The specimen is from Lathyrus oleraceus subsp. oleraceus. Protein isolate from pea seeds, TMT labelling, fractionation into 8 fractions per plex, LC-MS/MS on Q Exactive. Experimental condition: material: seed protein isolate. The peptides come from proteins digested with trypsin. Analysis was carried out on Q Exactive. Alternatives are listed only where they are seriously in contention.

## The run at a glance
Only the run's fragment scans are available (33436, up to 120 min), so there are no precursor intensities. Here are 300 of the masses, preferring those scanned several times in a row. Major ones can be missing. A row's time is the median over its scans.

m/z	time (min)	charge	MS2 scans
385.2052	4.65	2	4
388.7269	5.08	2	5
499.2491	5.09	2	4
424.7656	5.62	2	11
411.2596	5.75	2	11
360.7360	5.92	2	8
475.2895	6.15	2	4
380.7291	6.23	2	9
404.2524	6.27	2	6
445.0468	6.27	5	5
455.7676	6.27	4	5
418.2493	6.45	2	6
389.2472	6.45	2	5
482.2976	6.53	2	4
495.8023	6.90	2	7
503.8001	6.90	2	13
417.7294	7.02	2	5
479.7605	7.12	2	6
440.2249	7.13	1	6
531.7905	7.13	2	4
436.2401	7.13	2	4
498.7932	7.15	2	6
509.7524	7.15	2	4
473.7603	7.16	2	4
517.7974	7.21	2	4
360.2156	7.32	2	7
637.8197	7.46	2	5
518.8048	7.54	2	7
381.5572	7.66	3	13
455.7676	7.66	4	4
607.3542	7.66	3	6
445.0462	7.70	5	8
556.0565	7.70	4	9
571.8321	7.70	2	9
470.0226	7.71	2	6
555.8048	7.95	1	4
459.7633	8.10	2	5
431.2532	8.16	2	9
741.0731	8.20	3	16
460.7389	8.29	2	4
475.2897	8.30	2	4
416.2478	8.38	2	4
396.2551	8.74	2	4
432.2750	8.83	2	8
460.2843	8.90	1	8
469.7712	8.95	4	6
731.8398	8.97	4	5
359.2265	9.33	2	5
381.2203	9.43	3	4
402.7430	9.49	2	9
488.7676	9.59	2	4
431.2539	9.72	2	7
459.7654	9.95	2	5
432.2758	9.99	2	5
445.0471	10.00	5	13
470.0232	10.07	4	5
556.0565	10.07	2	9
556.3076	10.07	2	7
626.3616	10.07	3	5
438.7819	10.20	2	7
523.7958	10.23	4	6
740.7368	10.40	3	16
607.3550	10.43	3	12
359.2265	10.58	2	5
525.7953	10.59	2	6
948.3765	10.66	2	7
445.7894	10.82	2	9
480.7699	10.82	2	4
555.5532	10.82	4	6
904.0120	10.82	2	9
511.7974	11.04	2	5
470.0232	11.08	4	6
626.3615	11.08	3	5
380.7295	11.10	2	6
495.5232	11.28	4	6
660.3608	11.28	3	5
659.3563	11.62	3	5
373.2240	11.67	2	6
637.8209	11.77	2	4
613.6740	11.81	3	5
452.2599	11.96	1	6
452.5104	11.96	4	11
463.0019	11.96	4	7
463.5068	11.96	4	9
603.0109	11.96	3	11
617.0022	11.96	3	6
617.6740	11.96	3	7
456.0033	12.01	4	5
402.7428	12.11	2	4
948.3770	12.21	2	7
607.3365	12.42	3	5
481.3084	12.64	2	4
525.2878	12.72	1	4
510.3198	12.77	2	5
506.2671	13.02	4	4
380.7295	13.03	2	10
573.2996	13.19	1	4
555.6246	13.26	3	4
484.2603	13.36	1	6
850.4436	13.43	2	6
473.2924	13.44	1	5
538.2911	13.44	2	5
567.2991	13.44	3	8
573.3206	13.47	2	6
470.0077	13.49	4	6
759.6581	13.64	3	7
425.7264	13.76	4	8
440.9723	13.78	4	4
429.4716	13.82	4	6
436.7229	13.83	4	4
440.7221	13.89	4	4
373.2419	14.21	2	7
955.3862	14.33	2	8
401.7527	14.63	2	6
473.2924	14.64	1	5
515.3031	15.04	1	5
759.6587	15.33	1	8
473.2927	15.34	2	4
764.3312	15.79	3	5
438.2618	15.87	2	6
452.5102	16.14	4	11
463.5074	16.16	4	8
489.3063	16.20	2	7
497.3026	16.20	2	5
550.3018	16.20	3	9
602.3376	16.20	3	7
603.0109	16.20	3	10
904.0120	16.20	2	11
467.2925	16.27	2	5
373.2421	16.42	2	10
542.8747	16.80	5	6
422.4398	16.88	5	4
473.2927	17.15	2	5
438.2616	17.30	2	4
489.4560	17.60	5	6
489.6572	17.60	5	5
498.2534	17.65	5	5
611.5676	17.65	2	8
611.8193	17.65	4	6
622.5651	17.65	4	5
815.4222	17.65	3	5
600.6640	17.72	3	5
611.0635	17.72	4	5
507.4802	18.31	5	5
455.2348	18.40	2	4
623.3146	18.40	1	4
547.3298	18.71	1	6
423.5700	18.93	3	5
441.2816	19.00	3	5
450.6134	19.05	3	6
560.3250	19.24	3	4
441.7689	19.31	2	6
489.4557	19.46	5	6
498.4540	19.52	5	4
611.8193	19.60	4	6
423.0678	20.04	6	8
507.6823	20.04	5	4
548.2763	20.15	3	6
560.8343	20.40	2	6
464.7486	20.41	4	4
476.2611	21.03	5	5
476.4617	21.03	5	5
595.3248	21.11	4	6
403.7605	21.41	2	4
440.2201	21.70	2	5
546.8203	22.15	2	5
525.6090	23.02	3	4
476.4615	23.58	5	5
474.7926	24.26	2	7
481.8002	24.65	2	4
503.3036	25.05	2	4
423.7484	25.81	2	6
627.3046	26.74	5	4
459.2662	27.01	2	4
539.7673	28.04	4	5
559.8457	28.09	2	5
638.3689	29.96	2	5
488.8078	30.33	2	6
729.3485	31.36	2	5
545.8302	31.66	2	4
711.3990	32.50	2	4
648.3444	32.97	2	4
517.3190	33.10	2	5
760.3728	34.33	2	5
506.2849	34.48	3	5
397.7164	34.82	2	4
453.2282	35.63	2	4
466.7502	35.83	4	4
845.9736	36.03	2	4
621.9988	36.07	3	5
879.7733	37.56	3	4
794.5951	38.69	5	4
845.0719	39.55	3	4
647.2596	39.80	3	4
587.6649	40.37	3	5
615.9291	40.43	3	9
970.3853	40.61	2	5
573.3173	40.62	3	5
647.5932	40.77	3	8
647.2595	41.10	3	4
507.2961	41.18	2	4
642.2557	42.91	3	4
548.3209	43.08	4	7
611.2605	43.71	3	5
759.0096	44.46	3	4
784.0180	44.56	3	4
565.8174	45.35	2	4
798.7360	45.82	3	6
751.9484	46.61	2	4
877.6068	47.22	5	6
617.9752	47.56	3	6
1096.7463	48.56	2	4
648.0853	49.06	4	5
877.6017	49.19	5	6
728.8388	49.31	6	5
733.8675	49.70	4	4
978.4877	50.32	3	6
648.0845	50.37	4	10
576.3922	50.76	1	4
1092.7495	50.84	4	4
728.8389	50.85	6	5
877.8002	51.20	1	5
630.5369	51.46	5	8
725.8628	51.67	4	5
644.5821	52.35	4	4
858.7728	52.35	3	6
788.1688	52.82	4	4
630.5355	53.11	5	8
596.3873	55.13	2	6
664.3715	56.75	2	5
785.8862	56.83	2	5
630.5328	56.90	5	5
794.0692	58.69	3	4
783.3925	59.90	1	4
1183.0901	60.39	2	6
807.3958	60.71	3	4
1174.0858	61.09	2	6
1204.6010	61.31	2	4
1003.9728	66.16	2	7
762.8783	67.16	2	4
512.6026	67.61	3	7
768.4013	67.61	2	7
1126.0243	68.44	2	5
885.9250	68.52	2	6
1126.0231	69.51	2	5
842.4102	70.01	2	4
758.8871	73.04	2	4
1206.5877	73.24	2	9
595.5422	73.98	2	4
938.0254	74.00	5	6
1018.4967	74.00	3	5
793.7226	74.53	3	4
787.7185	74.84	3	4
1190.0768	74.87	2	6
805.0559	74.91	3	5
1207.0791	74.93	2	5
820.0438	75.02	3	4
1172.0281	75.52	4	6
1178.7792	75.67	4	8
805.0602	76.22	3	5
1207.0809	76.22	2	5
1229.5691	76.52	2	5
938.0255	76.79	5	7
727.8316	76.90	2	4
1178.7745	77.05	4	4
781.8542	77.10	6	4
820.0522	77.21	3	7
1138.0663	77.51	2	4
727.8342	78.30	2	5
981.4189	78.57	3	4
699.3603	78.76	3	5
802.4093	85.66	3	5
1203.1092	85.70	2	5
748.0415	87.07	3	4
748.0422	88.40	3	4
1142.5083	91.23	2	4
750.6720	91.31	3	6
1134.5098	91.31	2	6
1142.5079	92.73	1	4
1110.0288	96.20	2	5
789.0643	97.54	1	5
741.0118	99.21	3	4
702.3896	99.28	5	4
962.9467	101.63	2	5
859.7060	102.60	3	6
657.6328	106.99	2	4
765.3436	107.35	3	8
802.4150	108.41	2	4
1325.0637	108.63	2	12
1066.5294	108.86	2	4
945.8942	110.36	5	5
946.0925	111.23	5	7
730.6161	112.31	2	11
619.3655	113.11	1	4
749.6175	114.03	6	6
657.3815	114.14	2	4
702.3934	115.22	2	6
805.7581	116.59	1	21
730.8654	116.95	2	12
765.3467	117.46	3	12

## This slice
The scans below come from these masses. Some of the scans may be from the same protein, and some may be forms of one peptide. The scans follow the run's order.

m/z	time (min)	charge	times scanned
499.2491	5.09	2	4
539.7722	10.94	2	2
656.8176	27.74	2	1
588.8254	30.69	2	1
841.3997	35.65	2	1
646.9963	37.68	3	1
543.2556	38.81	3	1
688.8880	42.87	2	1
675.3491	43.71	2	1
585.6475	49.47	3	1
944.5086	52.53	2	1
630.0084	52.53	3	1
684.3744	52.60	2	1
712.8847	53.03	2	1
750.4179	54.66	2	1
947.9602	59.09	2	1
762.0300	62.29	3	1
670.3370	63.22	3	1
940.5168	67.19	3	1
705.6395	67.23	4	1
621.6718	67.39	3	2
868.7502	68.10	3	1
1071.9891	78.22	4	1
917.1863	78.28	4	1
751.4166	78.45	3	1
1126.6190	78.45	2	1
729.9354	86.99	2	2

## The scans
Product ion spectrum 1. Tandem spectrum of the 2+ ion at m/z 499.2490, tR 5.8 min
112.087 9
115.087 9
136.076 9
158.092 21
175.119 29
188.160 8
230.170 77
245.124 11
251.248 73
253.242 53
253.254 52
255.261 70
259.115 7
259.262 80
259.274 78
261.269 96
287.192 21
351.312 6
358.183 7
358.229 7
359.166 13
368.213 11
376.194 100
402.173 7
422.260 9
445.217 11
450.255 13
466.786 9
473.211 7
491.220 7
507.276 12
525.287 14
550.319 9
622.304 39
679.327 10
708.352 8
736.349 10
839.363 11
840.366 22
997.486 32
Ranked matches: {"(tmt)-GYGDGGSR": "99%"}
From: RRM domain-containing protein (KIW84_050180, A0A9D5AC37)
Fragment assignments: imm(R-NH3) = 112.09 | imm(Y) = 136.08 | y1-NH3 = 158.09 | y1 = 175.12 | cleaved tag = 230.17 | y2-NH3 = 245.12 | b1 = 287.19 | y4-H2O = 358.18 | y4-NH3 = 359.17 | y4 = 376.19 | a2 = 422.26 | b2 = 450.26 | y5-H2O = 473.21 | y5 = 491.22 | b3 = 507.28 | b4 = 622.30 | b5 = 679.33 | a6 = 708.35 | b6 = 736.35 | precursor = 997.49

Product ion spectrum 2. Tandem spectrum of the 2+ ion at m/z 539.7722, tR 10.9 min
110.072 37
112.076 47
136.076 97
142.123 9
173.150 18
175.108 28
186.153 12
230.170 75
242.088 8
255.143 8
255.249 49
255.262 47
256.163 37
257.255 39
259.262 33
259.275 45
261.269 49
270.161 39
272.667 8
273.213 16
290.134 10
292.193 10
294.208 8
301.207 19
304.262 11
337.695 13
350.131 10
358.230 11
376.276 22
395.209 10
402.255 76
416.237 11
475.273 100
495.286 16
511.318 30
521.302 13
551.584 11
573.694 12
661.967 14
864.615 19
Ranked matches: not identified

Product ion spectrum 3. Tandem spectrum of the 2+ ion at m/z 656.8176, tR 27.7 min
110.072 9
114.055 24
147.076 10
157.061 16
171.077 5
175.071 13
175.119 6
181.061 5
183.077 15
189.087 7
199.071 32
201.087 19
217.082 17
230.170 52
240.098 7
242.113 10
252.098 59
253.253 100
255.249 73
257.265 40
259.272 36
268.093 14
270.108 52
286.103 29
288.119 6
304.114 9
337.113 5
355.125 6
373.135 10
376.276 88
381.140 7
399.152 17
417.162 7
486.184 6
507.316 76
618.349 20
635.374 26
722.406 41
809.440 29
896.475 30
Ranked matches: {"(ac)-ASSESSSQMK(tmt)": "99%"}
From: ATP-dependent 6-phosphofructokinase (PFK, A0A9D4WK30)
Fragment assignments: b1 = 114.06 | int SS-CO = 147.08 | int SS-H2O = 157.06 | int SS = 175.07 | b2-H2O = 183.08 | int SE-CO = 189.09 | int SE-H2O = 199.07 | b2 = 201.09 | int SE = 217.08 | cleaved tag = 230.17 | b3-H2O = 270.11 | int SSE-H2O = 286.10 | b3 = 288.12 | int SSE = 304.11 | y1 = 376.28 | b4-H2O = 399.15 | b4 = 417.16 | b5-H2O = 486.18 | y2 = 507.32 | y3-NH3 = 618.35 | y3 = 635.37 | y4 = 722.41 | y5 = 809.44 | y6 = 896.48

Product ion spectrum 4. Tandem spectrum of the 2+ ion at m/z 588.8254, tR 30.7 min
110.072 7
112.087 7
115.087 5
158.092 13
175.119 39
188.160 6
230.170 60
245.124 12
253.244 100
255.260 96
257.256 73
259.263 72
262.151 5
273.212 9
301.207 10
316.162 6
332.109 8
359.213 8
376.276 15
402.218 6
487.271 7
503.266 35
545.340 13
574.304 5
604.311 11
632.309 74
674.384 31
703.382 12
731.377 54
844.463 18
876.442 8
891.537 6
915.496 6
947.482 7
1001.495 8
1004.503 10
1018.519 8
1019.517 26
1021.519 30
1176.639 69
Ranked matches: {"(tmt)-ASDEVLASR": "99%"}
From: RanBD1 domain-containing protein (KIW84_077119, A0A9D4W018)
Fragment assignments: imm(R-NH3) = 112.09 | y1-NH3 = 158.09 | y1 = 175.12 | cleaved tag = 230.17 | y2-NH3 = 245.12 | y2 = 262.15 | a1 = 273.21 | b1 = 301.21 | y3-NH3 = 316.16 | int SDE = 332.11 | b3 = 503.27 | y5 = 545.34 | a4 = 604.31 | b4 = 632.31 | y6 = 674.38 | a5 = 703.38 | b5 = 731.38 | b6 = 844.46 | y8 = 876.44 | b7 = 915.50 | precursor = 1176.64

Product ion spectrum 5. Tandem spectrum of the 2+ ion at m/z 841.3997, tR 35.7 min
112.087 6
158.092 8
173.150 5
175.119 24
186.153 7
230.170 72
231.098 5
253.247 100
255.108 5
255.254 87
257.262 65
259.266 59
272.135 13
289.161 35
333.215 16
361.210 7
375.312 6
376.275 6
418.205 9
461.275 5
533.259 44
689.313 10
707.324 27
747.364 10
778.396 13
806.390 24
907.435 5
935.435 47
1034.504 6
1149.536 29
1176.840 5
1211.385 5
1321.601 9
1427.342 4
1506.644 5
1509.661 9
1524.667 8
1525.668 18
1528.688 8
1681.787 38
Ranked matches: {"(tmt)-MGDSSVEVTEENR": "99%"}
From: STI1 domain-containing protein (KIW84_042089, A0A9D4XES0)
Fragment assignments: imm(R-NH3) = 112.09 | y1-NH3 = 158.09 | y1 = 175.12 | cleaved tag = 230.17 | y2-NH3 = 272.14 | y2 = 289.16 | a1 = 333.22 | b1 = 361.21 | y3 = 418.21 | b3 = 533.26 | b5-H2O = 689.31 | b5 = 707.32 | y6 = 747.36 | a6 = 778.40 | b6 = 806.39 | a7 = 907.44 | b7 = 935.44 | b8 = 1034.50 | y10 = 1149.54 | precursor = 1681.79

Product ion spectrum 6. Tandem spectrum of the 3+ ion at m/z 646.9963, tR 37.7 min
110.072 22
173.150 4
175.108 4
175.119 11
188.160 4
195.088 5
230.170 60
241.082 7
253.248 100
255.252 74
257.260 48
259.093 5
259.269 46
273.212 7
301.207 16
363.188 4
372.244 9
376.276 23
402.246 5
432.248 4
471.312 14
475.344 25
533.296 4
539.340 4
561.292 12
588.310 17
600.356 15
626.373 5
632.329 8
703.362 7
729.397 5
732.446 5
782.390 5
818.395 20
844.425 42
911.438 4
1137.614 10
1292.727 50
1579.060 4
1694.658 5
Ranked matches: {"(tmt)-AAVEEDLAEGHGEVGAR": "99%"}
From: Malic enzyme (KIW84_045169, A0A9D4XN54)
Fragment assignments: imm(H) = 110.07 | y1 = 175.12 | cleaved tag = 230.17 | a1 = 273.21 | b1 = 301.21 | y7++ = 363.19 | b2 = 372.24 | y4 = 402.25 | b3 = 471.31 | y6 = 588.31 | b4 = 600.36 | b5 = 729.40 | y8 = 782.39 | b6 = 844.43 | y9 = 911.44

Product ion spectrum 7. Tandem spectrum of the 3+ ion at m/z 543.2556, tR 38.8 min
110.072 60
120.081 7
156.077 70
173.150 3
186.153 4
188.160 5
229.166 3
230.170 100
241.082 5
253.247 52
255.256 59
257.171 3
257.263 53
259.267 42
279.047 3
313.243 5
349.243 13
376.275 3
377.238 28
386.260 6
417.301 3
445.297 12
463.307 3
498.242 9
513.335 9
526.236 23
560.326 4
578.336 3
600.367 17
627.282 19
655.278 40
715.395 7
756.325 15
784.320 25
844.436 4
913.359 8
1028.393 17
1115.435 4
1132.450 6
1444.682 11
Ranked matches: {"[+229.1629]-FC[+45.9877]EEEDSK[+229.1629]H": "90%"}
From: Glycine cleavage system H protein (KIW84_073349, A0A9D4ZVG3)
Fragment assignments: imm(H) = 110.07 | imm(F) = 120.08 | y1 = 156.08 | cleaved tag = 230.17 | y2++ = 257.17 | int C[+45.9877]E = 279.05 | a1 = 349.24 | b1 = 377.24 | int SK[+229.1629]-CO = 417.30 | int SK[+229.1629] = 445.30 | a2 = 498.24 | y2 = 513.34 | b2 = 526.24 | int DSK[+229.1629] = 560.33 | y3 = 600.37 | a3 = 627.28 | b3 = 655.28 | y4 = 715.40 | a4 = 756.33 | b4 = 784.32 | y5 = 844.44 | b5 = 913.36 | b6 = 1028.39

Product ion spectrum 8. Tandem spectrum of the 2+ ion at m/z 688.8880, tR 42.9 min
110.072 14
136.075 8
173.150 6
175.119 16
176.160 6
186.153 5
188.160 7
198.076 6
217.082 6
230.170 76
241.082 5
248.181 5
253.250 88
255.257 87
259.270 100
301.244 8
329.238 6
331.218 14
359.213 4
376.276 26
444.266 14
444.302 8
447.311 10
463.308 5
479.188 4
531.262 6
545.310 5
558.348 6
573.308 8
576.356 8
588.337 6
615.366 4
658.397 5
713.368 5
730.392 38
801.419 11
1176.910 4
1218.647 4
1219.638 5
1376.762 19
Ranked matches: {"(tmt)-VDEIDEAK(tmt)": "85%"}
From: Pathoproteinsis- protein 10 (KIW84_014349, A0A9D5BMI6)
Fragment assignments: cleaved tag = 230.17 | a1 = 301.24 | b1 = 329.24 | y1 = 376.28 | b2 = 444.27 | y2 = 447.31 | a3 = 545.31 | y3-H2O = 558.35 | b3 = 573.31 | y3 = 576.36 | b5 = 801.42 | precursor = 1376.76

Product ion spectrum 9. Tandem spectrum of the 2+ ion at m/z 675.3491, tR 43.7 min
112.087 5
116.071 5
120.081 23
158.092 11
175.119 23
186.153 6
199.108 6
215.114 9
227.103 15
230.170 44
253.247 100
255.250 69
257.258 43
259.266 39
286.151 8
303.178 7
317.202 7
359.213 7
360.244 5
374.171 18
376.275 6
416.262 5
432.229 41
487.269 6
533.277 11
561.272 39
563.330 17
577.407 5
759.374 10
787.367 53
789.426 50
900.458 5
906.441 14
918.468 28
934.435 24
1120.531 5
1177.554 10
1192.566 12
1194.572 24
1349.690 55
Ranked matches: {"(tmt)-SDEPEFLAGR": "99%"}
From: phenylalanine--tRNA ligase (KIW84_041513, A0A9D4X9V9)
Fragment assignments: imm(R-NH3) = 112.09 | imm(F) = 120.08 | y1-NH3 = 158.09 | y1 = 175.12 | int EP-CO = 199.11 | y2-NH3 = 215.11 | int EP = 227.10 | cleaved tag = 230.17 | y3-NH3 = 286.15 | y3 = 303.18 | b1 = 317.20 | int PEF = 374.17 | y4 = 416.26 | b2 = 432.23 | a3 = 533.28 | b3 = 561.27 | y5 = 563.33 | a5 = 759.37 | b5 = 787.37 | y7 = 789.43 | y8-H2O = 900.46 | a6 = 906.44 | y8 = 918.47 | b6 = 934.44 | precursor = 1349.69

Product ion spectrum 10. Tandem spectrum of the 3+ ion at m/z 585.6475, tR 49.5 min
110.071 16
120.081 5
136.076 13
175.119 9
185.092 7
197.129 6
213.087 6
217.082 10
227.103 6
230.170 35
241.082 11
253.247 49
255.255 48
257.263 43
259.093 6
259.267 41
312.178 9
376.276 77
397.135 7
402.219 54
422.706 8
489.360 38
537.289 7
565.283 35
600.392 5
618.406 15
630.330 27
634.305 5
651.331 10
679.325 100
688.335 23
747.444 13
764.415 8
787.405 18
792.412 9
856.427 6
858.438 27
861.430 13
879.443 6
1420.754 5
Ranked matches: {"(tmt)-GDYNLSEEELK(tmt)": "99%"}
From: Pathoproteinsis- protein 10 (KIW84_014349, A0A9D5BMI6)
Fragment assignments: imm(Y) = 136.08 | int SE = 217.08 | cleaved tag = 230.17 | int EE-H2O = 241.08 | int EE = 259.09 | y1 = 376.28 | b2 = 402.22 | y2 = 489.36 | a3 = 537.29 | b3 = 565.28 | y3-H2O = 600.39 | y3 = 618.41 | a4 = 651.33 | b4 = 679.33 | y4 = 747.44 | a5 = 764.42 | b5 = 792.41 | b6-H2O = 861.43 | b6 = 879.44

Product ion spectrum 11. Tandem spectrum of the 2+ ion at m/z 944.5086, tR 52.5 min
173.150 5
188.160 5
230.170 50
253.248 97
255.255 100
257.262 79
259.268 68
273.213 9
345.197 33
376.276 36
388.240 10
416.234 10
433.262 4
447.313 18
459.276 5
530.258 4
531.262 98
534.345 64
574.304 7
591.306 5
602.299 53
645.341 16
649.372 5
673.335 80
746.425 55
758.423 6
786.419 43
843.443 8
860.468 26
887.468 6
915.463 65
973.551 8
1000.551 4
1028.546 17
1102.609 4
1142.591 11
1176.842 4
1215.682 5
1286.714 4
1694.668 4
Ranked matches: {"(tmt)-DADAALEINPDSAK(tmt)": "99%"}
From: STI1 domain-containing protein (KIW84_042089, A0A9D4XES0)
Fragment assignments: cleaved tag = 230.17 | b1 = 345.20 | y1 = 376.28 | a2 = 388.24 | b2 = 416.23 | y2 = 447.31 | b3 = 531.26 | y3 = 534.35 | a4 = 574.30 | b4 = 602.30 | a5 = 645.34 | y4 = 649.37 | b5 = 673.34 | y5 = 746.43 | a6 = 758.42 | b6 = 786.42 | y6-NH3 = 843.44 | y6 = 860.47 | a7 = 887.47 | b7 = 915.46 | y7 = 973.55 | a8 = 1000.55 | b8 = 1028.55 | b9 = 1142.59 | y9 = 1215.68 | y10 = 1286.71

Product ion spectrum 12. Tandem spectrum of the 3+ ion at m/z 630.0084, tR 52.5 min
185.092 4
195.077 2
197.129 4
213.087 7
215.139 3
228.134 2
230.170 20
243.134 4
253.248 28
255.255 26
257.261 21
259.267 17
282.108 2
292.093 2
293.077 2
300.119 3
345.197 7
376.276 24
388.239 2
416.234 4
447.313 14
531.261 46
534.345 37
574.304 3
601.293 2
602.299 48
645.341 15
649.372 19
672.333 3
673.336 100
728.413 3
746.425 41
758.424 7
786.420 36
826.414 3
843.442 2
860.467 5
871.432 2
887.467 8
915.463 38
The same neutral mass as scan 11, in a different charge state and at about the same time. Recurring here: that scan's b6, b7, y1, y2, y3, y4, y5 and y6.
Ranked matches: {"(tmt)-DADAALEINPDSAK(tmt)": "99%"}
From: STI1 domain-containing protein (KIW84_042089, A0A9D4XES0)
Fragment assignments: int PD-CO = 185.09 | int PD = 213.09 | int LE-CO = 215.14 | int IN = 228.13 | cleaved tag = 230.17 | int LE = 243.13 | int PDS-H2O = 282.11 | int PDS = 300.12 | b1 = 345.20 | y1 = 376.28 | a2 = 388.24 | b2 = 416.23 | y2 = 447.31 | b3 = 531.26 | y3 = 534.35 | a4 = 574.30 | b4 = 602.30 | a5 = 645.34 | y4 = 649.37 | b5 = 673.34 | y5-H2O = 728.41 | y5 = 746.43 | a6 = 758.42 | b6 = 786.42 | y6-NH3 = 843.44 | y6 = 860.47 | a7 = 887.47 | b7 = 915.46

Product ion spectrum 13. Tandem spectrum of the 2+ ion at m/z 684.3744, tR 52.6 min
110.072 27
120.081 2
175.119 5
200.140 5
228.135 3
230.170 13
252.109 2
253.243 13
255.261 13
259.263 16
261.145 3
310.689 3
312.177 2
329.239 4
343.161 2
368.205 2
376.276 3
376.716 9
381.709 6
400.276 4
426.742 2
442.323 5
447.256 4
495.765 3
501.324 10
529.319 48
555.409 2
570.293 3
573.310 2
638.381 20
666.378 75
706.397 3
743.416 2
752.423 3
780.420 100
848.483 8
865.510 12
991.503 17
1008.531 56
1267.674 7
Ranked matches: {"(tmt)-LGEHNIDVLE": "99%"}
From: Trypsin (P00761, Sus scrofa), a common contaminant
Fragment assignments: imm(H) = 110.07 | int NI-CO = 200.14 | int NI = 228.14 | cleaved tag = 230.17 | int HN = 252.11 | y2 = 261.15 | int NID = 343.16 | b5-H2O++ = 381.71 | b2 = 400.28 | b6++ = 447.26 | b7-H2O++ = 495.77 | a3 = 501.32 | b3 = 529.32 | a4 = 638.38 | b4 = 666.38 | a5 = 752.42 | b5 = 780.42 | b7-NH3 = 991.50 | b7 = 1008.53

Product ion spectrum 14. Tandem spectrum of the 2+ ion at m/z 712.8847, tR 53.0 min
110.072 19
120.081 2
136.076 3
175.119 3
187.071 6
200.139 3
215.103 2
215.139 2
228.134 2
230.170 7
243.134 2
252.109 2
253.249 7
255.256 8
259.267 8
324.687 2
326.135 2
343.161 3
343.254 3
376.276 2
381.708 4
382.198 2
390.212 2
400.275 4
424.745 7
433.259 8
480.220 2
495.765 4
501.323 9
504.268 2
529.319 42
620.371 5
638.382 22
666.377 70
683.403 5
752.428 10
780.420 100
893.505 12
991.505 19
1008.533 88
Relative to scan 13, the neutral mass is about 57.02 Da heavier. Recurring here: that scan's b2, b3, b4, b5 and b7.
Ranked matches: {"(tmt)-LGEHNIDVLEG": "99%"}
From: Trypsin (P00761, Sus scrofa), a common contaminant
Fragment assignments: imm(H) = 110.07 | y2-H2O = 187.07 | int NI-CO = 200.14 | int DV = 215.10 | int LE-CO = 215.14 | int NI = 228.13 | cleaved tag = 230.17 | int LE = 243.13 | int HN = 252.11 | int NID = 343.16 | b1 = 343.25 | b5-H2O++ = 381.71 | b5-NH3++ = 382.20 | b2 = 400.28 | int HNID = 480.22 | b7-H2O++ = 495.77 | a3 = 501.32 | b3 = 529.32 | a4 = 638.38 | b4 = 666.38 | a5 = 752.43 | b5 = 780.42 | b6 = 893.51 | b7-NH3 = 991.51 | b7 = 1008.53

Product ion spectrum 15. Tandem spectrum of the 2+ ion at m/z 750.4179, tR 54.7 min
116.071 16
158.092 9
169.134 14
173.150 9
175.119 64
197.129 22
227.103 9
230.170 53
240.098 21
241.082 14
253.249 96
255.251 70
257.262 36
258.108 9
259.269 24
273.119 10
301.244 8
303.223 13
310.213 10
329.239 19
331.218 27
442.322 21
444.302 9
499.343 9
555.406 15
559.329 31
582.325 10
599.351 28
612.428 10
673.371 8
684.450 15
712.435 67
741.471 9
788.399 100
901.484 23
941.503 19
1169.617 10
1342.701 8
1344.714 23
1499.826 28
Ranked matches: {"(tmt)-TIDNDIPVIDR": "99%"}
From: ATP-dependent 6-phosphofructokinase (PFK, A0A9D4WK30)
Fragment assignments: y1-NH3 = 158.09 | int PV-CO = 169.13 | y1 = 175.12 | int PV = 197.13 | cleaved tag = 230.17 | y2-NH3 = 273.12 | a1 = 303.22 | int IPV = 310.21 | b1 = 331.22 | b2 = 444.30 | b3 = 559.33 | y5-NH3 = 582.33 | y5 = 599.35 | b4 = 673.37 | y6 = 712.44 | b5 = 788.40 | b6 = 901.48 | y8 = 941.50 | y10 = 1169.62 | precursor = 1499.83

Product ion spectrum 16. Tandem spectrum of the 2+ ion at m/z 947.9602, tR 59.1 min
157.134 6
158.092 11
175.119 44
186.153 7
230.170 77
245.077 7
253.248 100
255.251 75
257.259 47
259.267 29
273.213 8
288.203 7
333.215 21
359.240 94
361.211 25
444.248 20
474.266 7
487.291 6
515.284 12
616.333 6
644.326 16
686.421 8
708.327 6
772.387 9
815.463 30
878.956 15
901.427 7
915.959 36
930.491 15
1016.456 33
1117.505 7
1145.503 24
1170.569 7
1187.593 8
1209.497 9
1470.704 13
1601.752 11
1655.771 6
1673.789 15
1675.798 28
Ranked matches: {"(tmt)-MM(ox)AEQEDEIVDALR": "95%"}
From: Aldehyde dehydrogenase (KIW84_052623, A0A9D5AFH7)
Fragment assignments: y1-NH3 = 158.09 | y1 = 175.12 | cleaved tag = 230.17 | y2 = 288.20 | a1 = 333.22 | y3 = 359.24 | b1 = 361.21 | b2-CH4SO = 444.25 | y4 = 474.27 | b3-CH4SO = 515.28 | b4-CH4SO = 644.33 | y6 = 686.42 | b4 = 708.33 | b5-CH4SO = 772.39 | y7 = 815.46 | b6-CH4SO = 901.43 | precursor-CH4SO++ = 915.96 | y8 = 930.49 | b7-CH4SO = 1016.46 | b8-CH4SO = 1145.50 | y10-NH3 = 1170.57 | y10 = 1187.59 | b8 = 1209.50 | y13-CH4SO = 1470.70

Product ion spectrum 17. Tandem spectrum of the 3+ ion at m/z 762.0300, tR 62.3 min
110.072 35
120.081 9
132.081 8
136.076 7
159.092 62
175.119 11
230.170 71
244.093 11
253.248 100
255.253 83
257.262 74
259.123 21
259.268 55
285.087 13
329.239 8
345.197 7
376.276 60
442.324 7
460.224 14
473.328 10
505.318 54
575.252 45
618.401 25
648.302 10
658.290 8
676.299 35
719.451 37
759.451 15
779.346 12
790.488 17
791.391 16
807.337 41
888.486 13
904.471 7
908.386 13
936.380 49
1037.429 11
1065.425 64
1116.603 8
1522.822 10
Ranked matches: {"(tmt)-DDDTMEEWDQATLEK(tmt)": "99%"}
From: C3H1-type domain-containing protein (KIW84_061898, A0A9D5A4U1)
Fragment assignments: imm(W) = 159.09 | cleaved tag = 230.17 | int DQ = 244.09 | b1 = 345.20 | y1 = 376.28 | b2 = 460.22 | y2 = 505.32 | b3 = 575.25 | y3 = 618.40 | a4 = 648.30 | b4-H2O = 658.29 | b4 = 676.30 | y4 = 719.45 | a5 = 779.35 | y5 = 790.49 | b5 = 807.34 | a6 = 908.39 | b6 = 936.38 | a7 = 1037.43 | b7 = 1065.43

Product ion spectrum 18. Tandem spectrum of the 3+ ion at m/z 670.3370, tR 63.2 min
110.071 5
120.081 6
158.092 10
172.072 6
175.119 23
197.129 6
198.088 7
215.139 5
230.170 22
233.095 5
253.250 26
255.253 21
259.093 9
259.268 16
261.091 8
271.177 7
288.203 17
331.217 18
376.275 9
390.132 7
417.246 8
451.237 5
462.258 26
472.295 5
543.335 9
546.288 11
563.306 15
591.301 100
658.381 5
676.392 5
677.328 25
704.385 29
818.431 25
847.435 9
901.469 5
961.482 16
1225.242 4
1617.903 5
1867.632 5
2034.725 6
Ranked matches: {"(tmt)-TMEINTENGIMEELR": "99%"}
From: Heat shock protein 83 (KIW84_033455, A0A9D4Y1D3)
Fragment assignments: y1-NH3 = 158.09 | int NG = 172.07 | y1 = 175.12 | cleaved tag = 230.17 | int ME-CO = 233.10 | int EE = 259.09 | int ME = 261.09 | y2-NH3 = 271.18 | y2 = 288.20 | b1 = 331.22 | int MEE = 390.13 | y3 = 417.25 | b2 = 462.26 | y4 = 546.29 | a3 = 563.31 | b3 = 591.30 | a4 = 676.39 | y5 = 677.33 | b4 = 704.39 | b5 = 818.43 | y7 = 847.44 | b6-H2O = 901.47 | y8 = 961.48

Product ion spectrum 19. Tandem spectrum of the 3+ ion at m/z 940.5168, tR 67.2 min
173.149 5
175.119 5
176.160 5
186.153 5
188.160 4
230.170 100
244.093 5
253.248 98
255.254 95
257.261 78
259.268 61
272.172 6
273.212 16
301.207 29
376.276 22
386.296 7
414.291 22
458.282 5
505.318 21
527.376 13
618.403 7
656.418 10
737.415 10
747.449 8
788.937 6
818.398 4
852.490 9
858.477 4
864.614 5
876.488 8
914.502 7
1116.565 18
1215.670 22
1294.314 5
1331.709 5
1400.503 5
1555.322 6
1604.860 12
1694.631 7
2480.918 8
Ranked matches: {"(tmt)-ALLEEESDK(tmt)MPIEEEIEK(tmt)": "99%"}
From: C3H1-type domain-containing protein (KIW84_061898, A0A9D5A4U1)
Fragment assignments: cleaved tag = 230.17 | a1 = 273.21 | b1 = 301.21 | y1 = 376.28 | a2 = 386.30 | b2 = 414.29 | y2 = 505.32 | b3 = 527.38 | y3 = 618.40 | b4 = 656.42 | b9++ = 737.42 | y4 = 747.45 | y10++ = 852.49 | y5-H2O = 858.48 | y5 = 876.49 | b6 = 914.50 | b8 = 1116.57 | y8 = 1215.67 | b10 = 1604.86

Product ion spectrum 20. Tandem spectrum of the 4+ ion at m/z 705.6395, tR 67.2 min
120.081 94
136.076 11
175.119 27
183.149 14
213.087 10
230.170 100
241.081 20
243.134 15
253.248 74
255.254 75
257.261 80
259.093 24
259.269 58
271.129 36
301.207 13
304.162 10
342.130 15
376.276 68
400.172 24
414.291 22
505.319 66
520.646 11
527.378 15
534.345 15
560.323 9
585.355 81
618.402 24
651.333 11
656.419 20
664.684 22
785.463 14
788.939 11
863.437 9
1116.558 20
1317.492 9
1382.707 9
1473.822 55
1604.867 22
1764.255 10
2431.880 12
Same neutral mass as scan 19, at another charge and at about the same time. Shared peaks include scan 19's b2, b3, b4, b8, b10, y1, y2 and y3.
Ranked matches: {"(tmt)-ALLEEESDK(tmt)MPIEEEIEK(tmt)": "99%"}
From: C3H1-type domain-containing protein (KIW84_061898, A0A9D5A4U1)
Fragment assignments: cleaved tag = 230.17 | b1 = 301.21 | y1 = 376.28 | b2 = 414.29 | y2 = 505.32 | b3 = 527.38 | int SDK(tmt) = 560.32 | y3 = 618.40 | b4 = 656.42 | b5 = 785.46 | b8 = 1116.56 | b9 = 1473.82 | b10 = 1604.87

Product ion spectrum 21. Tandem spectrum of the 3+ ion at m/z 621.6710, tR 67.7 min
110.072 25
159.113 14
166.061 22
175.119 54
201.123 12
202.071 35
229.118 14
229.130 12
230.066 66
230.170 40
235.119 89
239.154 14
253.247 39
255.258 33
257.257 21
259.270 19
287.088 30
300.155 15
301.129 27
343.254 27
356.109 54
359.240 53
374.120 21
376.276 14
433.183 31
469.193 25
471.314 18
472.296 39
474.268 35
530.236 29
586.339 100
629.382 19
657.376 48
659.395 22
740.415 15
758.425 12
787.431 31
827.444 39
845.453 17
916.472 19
Ranked matches: {"(tmt)-LENATSVEEALDIAR at M+3": "99%"}
From: monodehydroascorbate reductase (NADH) (KIW84_070820, A0A9D4ZSE2)
Fragment assignments: y1 = 175.12 | int VE-CO = 201.12 | int VE = 229.12 | y2-NH3 = 229.13 | cleaved tag = 230.17 | int ALD = 300.16 | b1 = 343.25 | y3 = 359.24 | b2 = 472.30 | y4 = 474.27 | b3 = 586.34 | a4 = 629.38 | b4 = 657.38 | b5-H2O = 740.42 | b5 = 758.43 | y7 = 787.43 | b6-H2O = 827.44 | b6 = 845.45 | y8 = 916.47

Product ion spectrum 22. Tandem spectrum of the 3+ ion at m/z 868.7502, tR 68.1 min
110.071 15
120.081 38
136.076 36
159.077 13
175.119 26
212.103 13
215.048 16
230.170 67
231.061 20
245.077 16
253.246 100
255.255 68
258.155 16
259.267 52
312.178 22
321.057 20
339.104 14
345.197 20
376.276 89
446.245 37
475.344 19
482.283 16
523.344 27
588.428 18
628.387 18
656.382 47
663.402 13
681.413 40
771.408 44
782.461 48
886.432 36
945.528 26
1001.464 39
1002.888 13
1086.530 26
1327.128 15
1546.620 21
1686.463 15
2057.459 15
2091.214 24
Ranked matches: {"(tmt)-DTPLDDDEDDADLYTGTFK(tmt)": "99%"}
From: RanBD1 domain-containing protein (KIW84_077119, A0A9D4W018)
Fragment assignments: imm(F) = 120.08 | imm(Y) = 136.08 | int TG = 159.08 | cleaved tag = 230.17 | int DD = 231.06 | int DE = 245.08 | b1 = 345.20 | y1 = 376.28 | b2 = 446.25 | y2 = 523.34 | a4 = 628.39 | b4 = 656.38 | y4-H2O = 663.40 | y4 = 681.41 | b5 = 771.41 | y5 = 782.46 | b6 = 886.43 | y6 = 945.53 | b7 = 1001.46 | b12 = 1546.62

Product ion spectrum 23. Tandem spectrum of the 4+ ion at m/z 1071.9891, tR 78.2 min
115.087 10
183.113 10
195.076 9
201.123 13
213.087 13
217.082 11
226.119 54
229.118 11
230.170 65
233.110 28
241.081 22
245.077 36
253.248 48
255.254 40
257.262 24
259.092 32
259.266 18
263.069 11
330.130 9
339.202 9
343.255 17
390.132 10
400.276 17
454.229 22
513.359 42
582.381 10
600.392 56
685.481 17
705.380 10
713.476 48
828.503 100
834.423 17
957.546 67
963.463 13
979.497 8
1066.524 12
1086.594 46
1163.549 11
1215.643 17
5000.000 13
Ranked matches: {"(tmt)-LGLSIDEEETGVDDVDM(ox)PQLDEDEAEESK(tmt)MEEVD": "85%"}
From: Heat shock protein 83 (KIW84_033455, A0A9D4Y1D3)
Fragment assignments: int LS-H2O = 183.11 | int LS = 201.12 | int ES = 217.08 | int PQ = 226.12 | int ID = 229.12 | cleaved tag = 230.17 | y2 = 233.11 | int EE-H2O = 241.08 | int DE = 245.08 | int EE = 259.09 | int DM(ox) = 263.07 | int VDD = 330.13 | int PQL = 339.20 | b1 = 343.26 | int MEE = 390.13 | b2 = 400.28 | int PQLD = 454.23 | b3 = 513.36 | b4-H2O = 582.38 | b4 = 600.39 | a5 = 685.48 | int ESK(tmt)M = 705.38 | b5 = 713.48 | b6 = 828.50 | b7 = 957.55 | y6 = 979.50 | y7 = 1066.52 | b8 = 1086.59

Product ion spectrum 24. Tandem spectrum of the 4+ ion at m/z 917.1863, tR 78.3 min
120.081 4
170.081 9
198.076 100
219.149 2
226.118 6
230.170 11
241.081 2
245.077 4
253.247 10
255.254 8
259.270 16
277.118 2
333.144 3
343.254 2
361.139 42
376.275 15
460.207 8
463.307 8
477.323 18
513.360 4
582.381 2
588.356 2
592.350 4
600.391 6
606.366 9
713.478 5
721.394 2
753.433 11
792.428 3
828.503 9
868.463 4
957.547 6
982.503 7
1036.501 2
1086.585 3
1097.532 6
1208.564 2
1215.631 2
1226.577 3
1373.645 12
Relative to scan 23, this peptide measures about 619.21 Da lighter. Recurring here: that scan's b1, b3, b4, b5, b6, b7 and b8.
Ranked matches: {"(tmt)-LGLSIDEEETGVDDVDMPQLDEDEAEESK(tmt)": "99%"}
From: Heat shock protein 83 (KIW84_033455, A0A9D4Y1D3)
Fragment assignments: cleaved tag = 230.17 | b1 = 343.25 | y1 = 376.28 | y2 = 463.31 | b3 = 513.36 | b4-H2O = 582.38 | y3 = 592.35 | b4 = 600.39 | b5 = 713.48 | y4 = 721.39 | y5 = 792.43 | b6 = 828.50 | b7 = 957.55 | y7 = 1036.50 | b8 = 1086.59 | b9 = 1215.63

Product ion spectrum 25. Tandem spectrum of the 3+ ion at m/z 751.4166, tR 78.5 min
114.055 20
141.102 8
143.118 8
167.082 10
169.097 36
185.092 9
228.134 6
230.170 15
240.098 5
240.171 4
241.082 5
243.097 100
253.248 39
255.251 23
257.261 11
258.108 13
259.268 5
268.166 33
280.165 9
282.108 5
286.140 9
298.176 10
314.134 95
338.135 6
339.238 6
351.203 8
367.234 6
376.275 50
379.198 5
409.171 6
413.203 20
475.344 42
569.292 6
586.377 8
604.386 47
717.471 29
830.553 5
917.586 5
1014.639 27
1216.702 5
Ranked matches: {"(ac)-AEAVQEPAVVSDPSLIEVK(tmt)": "99%"}
From: Ribosomal protein S5 (KIW84_054908, A0A9D4WUB2)
Fragment assignments: b1 = 114.06 | int PA-CO = 141.10 | int PS-H2O = 167.08 | int PA = 169.10 | int PS = 185.09 | int VQ = 228.13 | cleaved tag = 230.17 | int QE-H2O = 240.10 | b2 = 243.10 | int QE = 258.11 | int PAV = 268.17 | int PSL-H2O = 280.17 | a3 = 286.14 | int PSL = 298.18 | b3 = 314.13 | int PAVV = 367.23 | y1 = 376.28 | b4 = 413.20 | y2 = 475.34 | int PAVVSD = 569.29 | y3-H2O = 586.38 | y3 = 604.39 | y4 = 717.47 | y5 = 830.55 | y6 = 917.59 | y7 = 1014.64 | y9 = 1216.70

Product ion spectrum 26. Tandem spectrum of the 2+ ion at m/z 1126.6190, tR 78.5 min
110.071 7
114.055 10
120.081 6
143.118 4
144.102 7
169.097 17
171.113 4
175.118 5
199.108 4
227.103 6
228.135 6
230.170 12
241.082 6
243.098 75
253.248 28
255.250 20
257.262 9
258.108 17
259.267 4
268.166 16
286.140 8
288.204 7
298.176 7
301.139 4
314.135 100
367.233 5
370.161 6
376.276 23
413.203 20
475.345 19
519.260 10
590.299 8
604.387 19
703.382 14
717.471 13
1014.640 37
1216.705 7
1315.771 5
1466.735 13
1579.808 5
The same neutral mass as scan 25, at another charge and at about the same time. The peaks in common include scan 25's b3, b4, y1, y2, y3, y4, y7 and y9.
Ranked matches: {"(ac)-AEAVQEPAVVSDPSLIEVK(tmt)": "99%"}
From: Ribosomal protein S5 (KIW84_054908, A0A9D4WUB2)
Fragment assignments: b1 = 114.06 | int AV-CO = 143.12 | int PA = 169.10 | int AV = 171.11 | int EP-CO = 199.11 | int EP = 227.10 | int VQ = 228.14 | cleaved tag = 230.17 | b2 = 243.10 | int QE = 258.11 | int PAV = 268.17 | a3 = 286.14 | int PSL = 298.18 | b3 = 314.14 | int PAVV = 367.23 | y1 = 376.28 | b4 = 413.20 | y2 = 475.35 | y3 = 604.39 | y4 = 717.47 | y7 = 1014.64 | y9 = 1216.71 | y10 = 1315.77

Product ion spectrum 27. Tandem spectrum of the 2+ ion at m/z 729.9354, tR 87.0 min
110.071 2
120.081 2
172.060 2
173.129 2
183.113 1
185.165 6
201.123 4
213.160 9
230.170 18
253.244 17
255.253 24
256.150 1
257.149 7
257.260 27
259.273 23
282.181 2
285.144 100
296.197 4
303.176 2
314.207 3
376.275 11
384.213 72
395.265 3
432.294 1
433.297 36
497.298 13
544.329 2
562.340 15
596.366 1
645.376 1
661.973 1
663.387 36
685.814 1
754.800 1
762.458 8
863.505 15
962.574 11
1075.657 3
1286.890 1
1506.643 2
Ranked matches: {"(tmt)-N(-nh3)GLVTTERK(tmt)": "60%"}
From: Malic enzyme (KIW84_045169, A0A9D4XN54), if the peptide is right
Fragment assignments: cleaved tag = 230.17 | int LVT-H2O = 296.20 | int LVT = 314.21 | y1 = 376.28 | b2 = 384.21 | b3 = 497.30 | b4 = 596.37 | y4 = 762.46 | y5 = 863.51 | y6 = 962.57 | y7 = 1075.66

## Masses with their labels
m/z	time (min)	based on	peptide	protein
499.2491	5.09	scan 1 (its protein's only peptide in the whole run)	(tmt)-GYGDGGSR	RRM domain-containing protein (A0A9D5AC37) (rests on one peptide)
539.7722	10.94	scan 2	unlabelled	-
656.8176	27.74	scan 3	(ac)-ASSESSSQMK(tmt)	PFK
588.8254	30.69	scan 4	(tmt)-ASDEVLASR	RanBD1 domain-containing protein (A0A9D4W018)
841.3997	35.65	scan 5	(tmt)-MGDSSVEVTEENR	STI1 domain-containing protein (A0A9D4XES0)
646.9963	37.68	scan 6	(tmt)-AAVEEDLAEGHGEVGAR	Malic enzyme (A0A9D4XN54)
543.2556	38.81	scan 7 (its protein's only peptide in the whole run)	[+229.1629]-FC[+45.9877]EEEDSK[+229.1629]H	Glycine cleavage system H protein (A0A9D4ZVG3) (rests on one peptide)
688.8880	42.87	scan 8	(tmt)-VDEIDEAK(tmt)	Pathoproteinsis- protein 10 (A0A9D5BMI6)
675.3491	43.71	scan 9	(tmt)-SDEPEFLAGR	phenylalanine--tRNA ligase (A0A9D4X9V9)
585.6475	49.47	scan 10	(tmt)-GDYNLSEEELK(tmt)	Pathoproteinsis- protein 10 (A0A9D5BMI6)
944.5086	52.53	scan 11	(tmt)-DADAALEINPDSAK(tmt)	STI1 domain-containing protein (A0A9D4XES0)
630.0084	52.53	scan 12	(tmt)-DADAALEINPDSAK(tmt)	STI1 domain-containing protein (A0A9D4XES0)
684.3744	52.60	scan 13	(tmt)-LGEHNIDVLE	Trypsin (P00761) of Sus scrofa, a contaminant
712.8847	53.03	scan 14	(tmt)-LGEHNIDVLEG	Trypsin (P00761) of Sus scrofa, a contaminant
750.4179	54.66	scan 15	(tmt)-TIDNDIPVIDR	PFK
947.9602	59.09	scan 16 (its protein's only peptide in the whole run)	(tmt)-MM(ox)AEQEDEIVDALR	Aldehyde dehydrogenase (A0A9D5AFH7) (rests on one peptide)
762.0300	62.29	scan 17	(tmt)-DDDTMEEWDQATLEK(tmt)	C3H1-type domain-containing protein (A0A9D5A4U1)
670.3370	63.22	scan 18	(tmt)-TMEINTENGIMEELR	Heat shock protein 83 (A0A9D4Y1D3)
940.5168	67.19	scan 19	(tmt)-ALLEEESDK(tmt)MPIEEEIEK(tmt)	C3H1-type domain-containing protein (A0A9D5A4U1)
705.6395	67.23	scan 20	(tmt)-ALLEEESDK(tmt)MPIEEEIEK(tmt)	C3H1-type domain-containing protein (A0A9D5A4U1)
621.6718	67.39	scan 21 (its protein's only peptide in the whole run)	(tmt)-LENATSVEEALDIAR at M+3	monodehydroascorbate reductase (NADH) (A0A9D4ZSE2) (rests on one peptide)
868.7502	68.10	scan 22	(tmt)-DTPLDDDEDDADLYTGTFK(tmt)	RanBD1 domain-containing protein (A0A9D4W018)
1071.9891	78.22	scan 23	(tmt)-LGLSIDEEETGVDDVDM(ox)PQLDEDEAEESK(tmt)MEEVD	Heat shock protein 83 (A0A9D4Y1D3)
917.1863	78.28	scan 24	(tmt)-LGLSIDEEETGVDDVDMPQLDEDEAEESK(tmt)	Heat shock protein 83 (A0A9D4Y1D3)
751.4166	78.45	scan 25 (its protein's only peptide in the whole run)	(ac)-AEAVQEPAVVSDPSLIEVK(tmt)	Ribosomal protein S5 (A0A9D4WUB2) (rests on one peptide)
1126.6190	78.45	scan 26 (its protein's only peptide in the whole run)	(ac)-AEAVQEPAVVSDPSLIEVK(tmt)	Ribosomal protein S5 (A0A9D4WUB2) (rests on one peptide)
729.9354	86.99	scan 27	(tmt)-N(-nh3)GLVTTERK(tmt) (uncertain)	Malic enzyme (A0A9D4XN54), if the peptide is right

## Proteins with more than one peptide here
- Scans 3 and 15: 2 peptides of ATP-dependent 6-phosphofructokinase (PFK, A0A9D4WK30). These scans cover residues 2-11 and 219-229 of its 497 residues.
- Scans 4 and 22: 2 peptides of RanBD1 domain-containing protein (KIW84_077119, A0A9D4W018). These scans cover residues 23-41 and 43-51 of its 431 residues.
- Scans 5, 11 and 12: 2 peptides of STI1 domain-containing protein (KIW84_042089, A0A9D4XES0). These scans cover residues 99-111 and 170-183 of its 441 residues.
- Scans 8 and 10: 2 peptides of Pathoproteinsis- protein 10 (KIW84_014349, A0A9D5BMI6). These scans cover residues 71-78 and 124-134 of its 157 residues.
- Scans 13 and 14: 2 peptides of Trypsin (P00761, Sus scrofa), a common contaminant. These scans cover residues 58-68 of its 231 residues.
- Scans 17, 19 and 20: 2 peptides of C3H1-type domain-containing protein (KIW84_061898, A0A9D5A4U1). These scans cover residues 129-143 and 205-222 of its 358 residues.
- Scans 18, 23 and 24: 3 peptides of Heat shock protein 83 (KIW84_033455, A0A9D4Y1D3). These scans cover residues 604-618 and 665-698 of its 698 residues.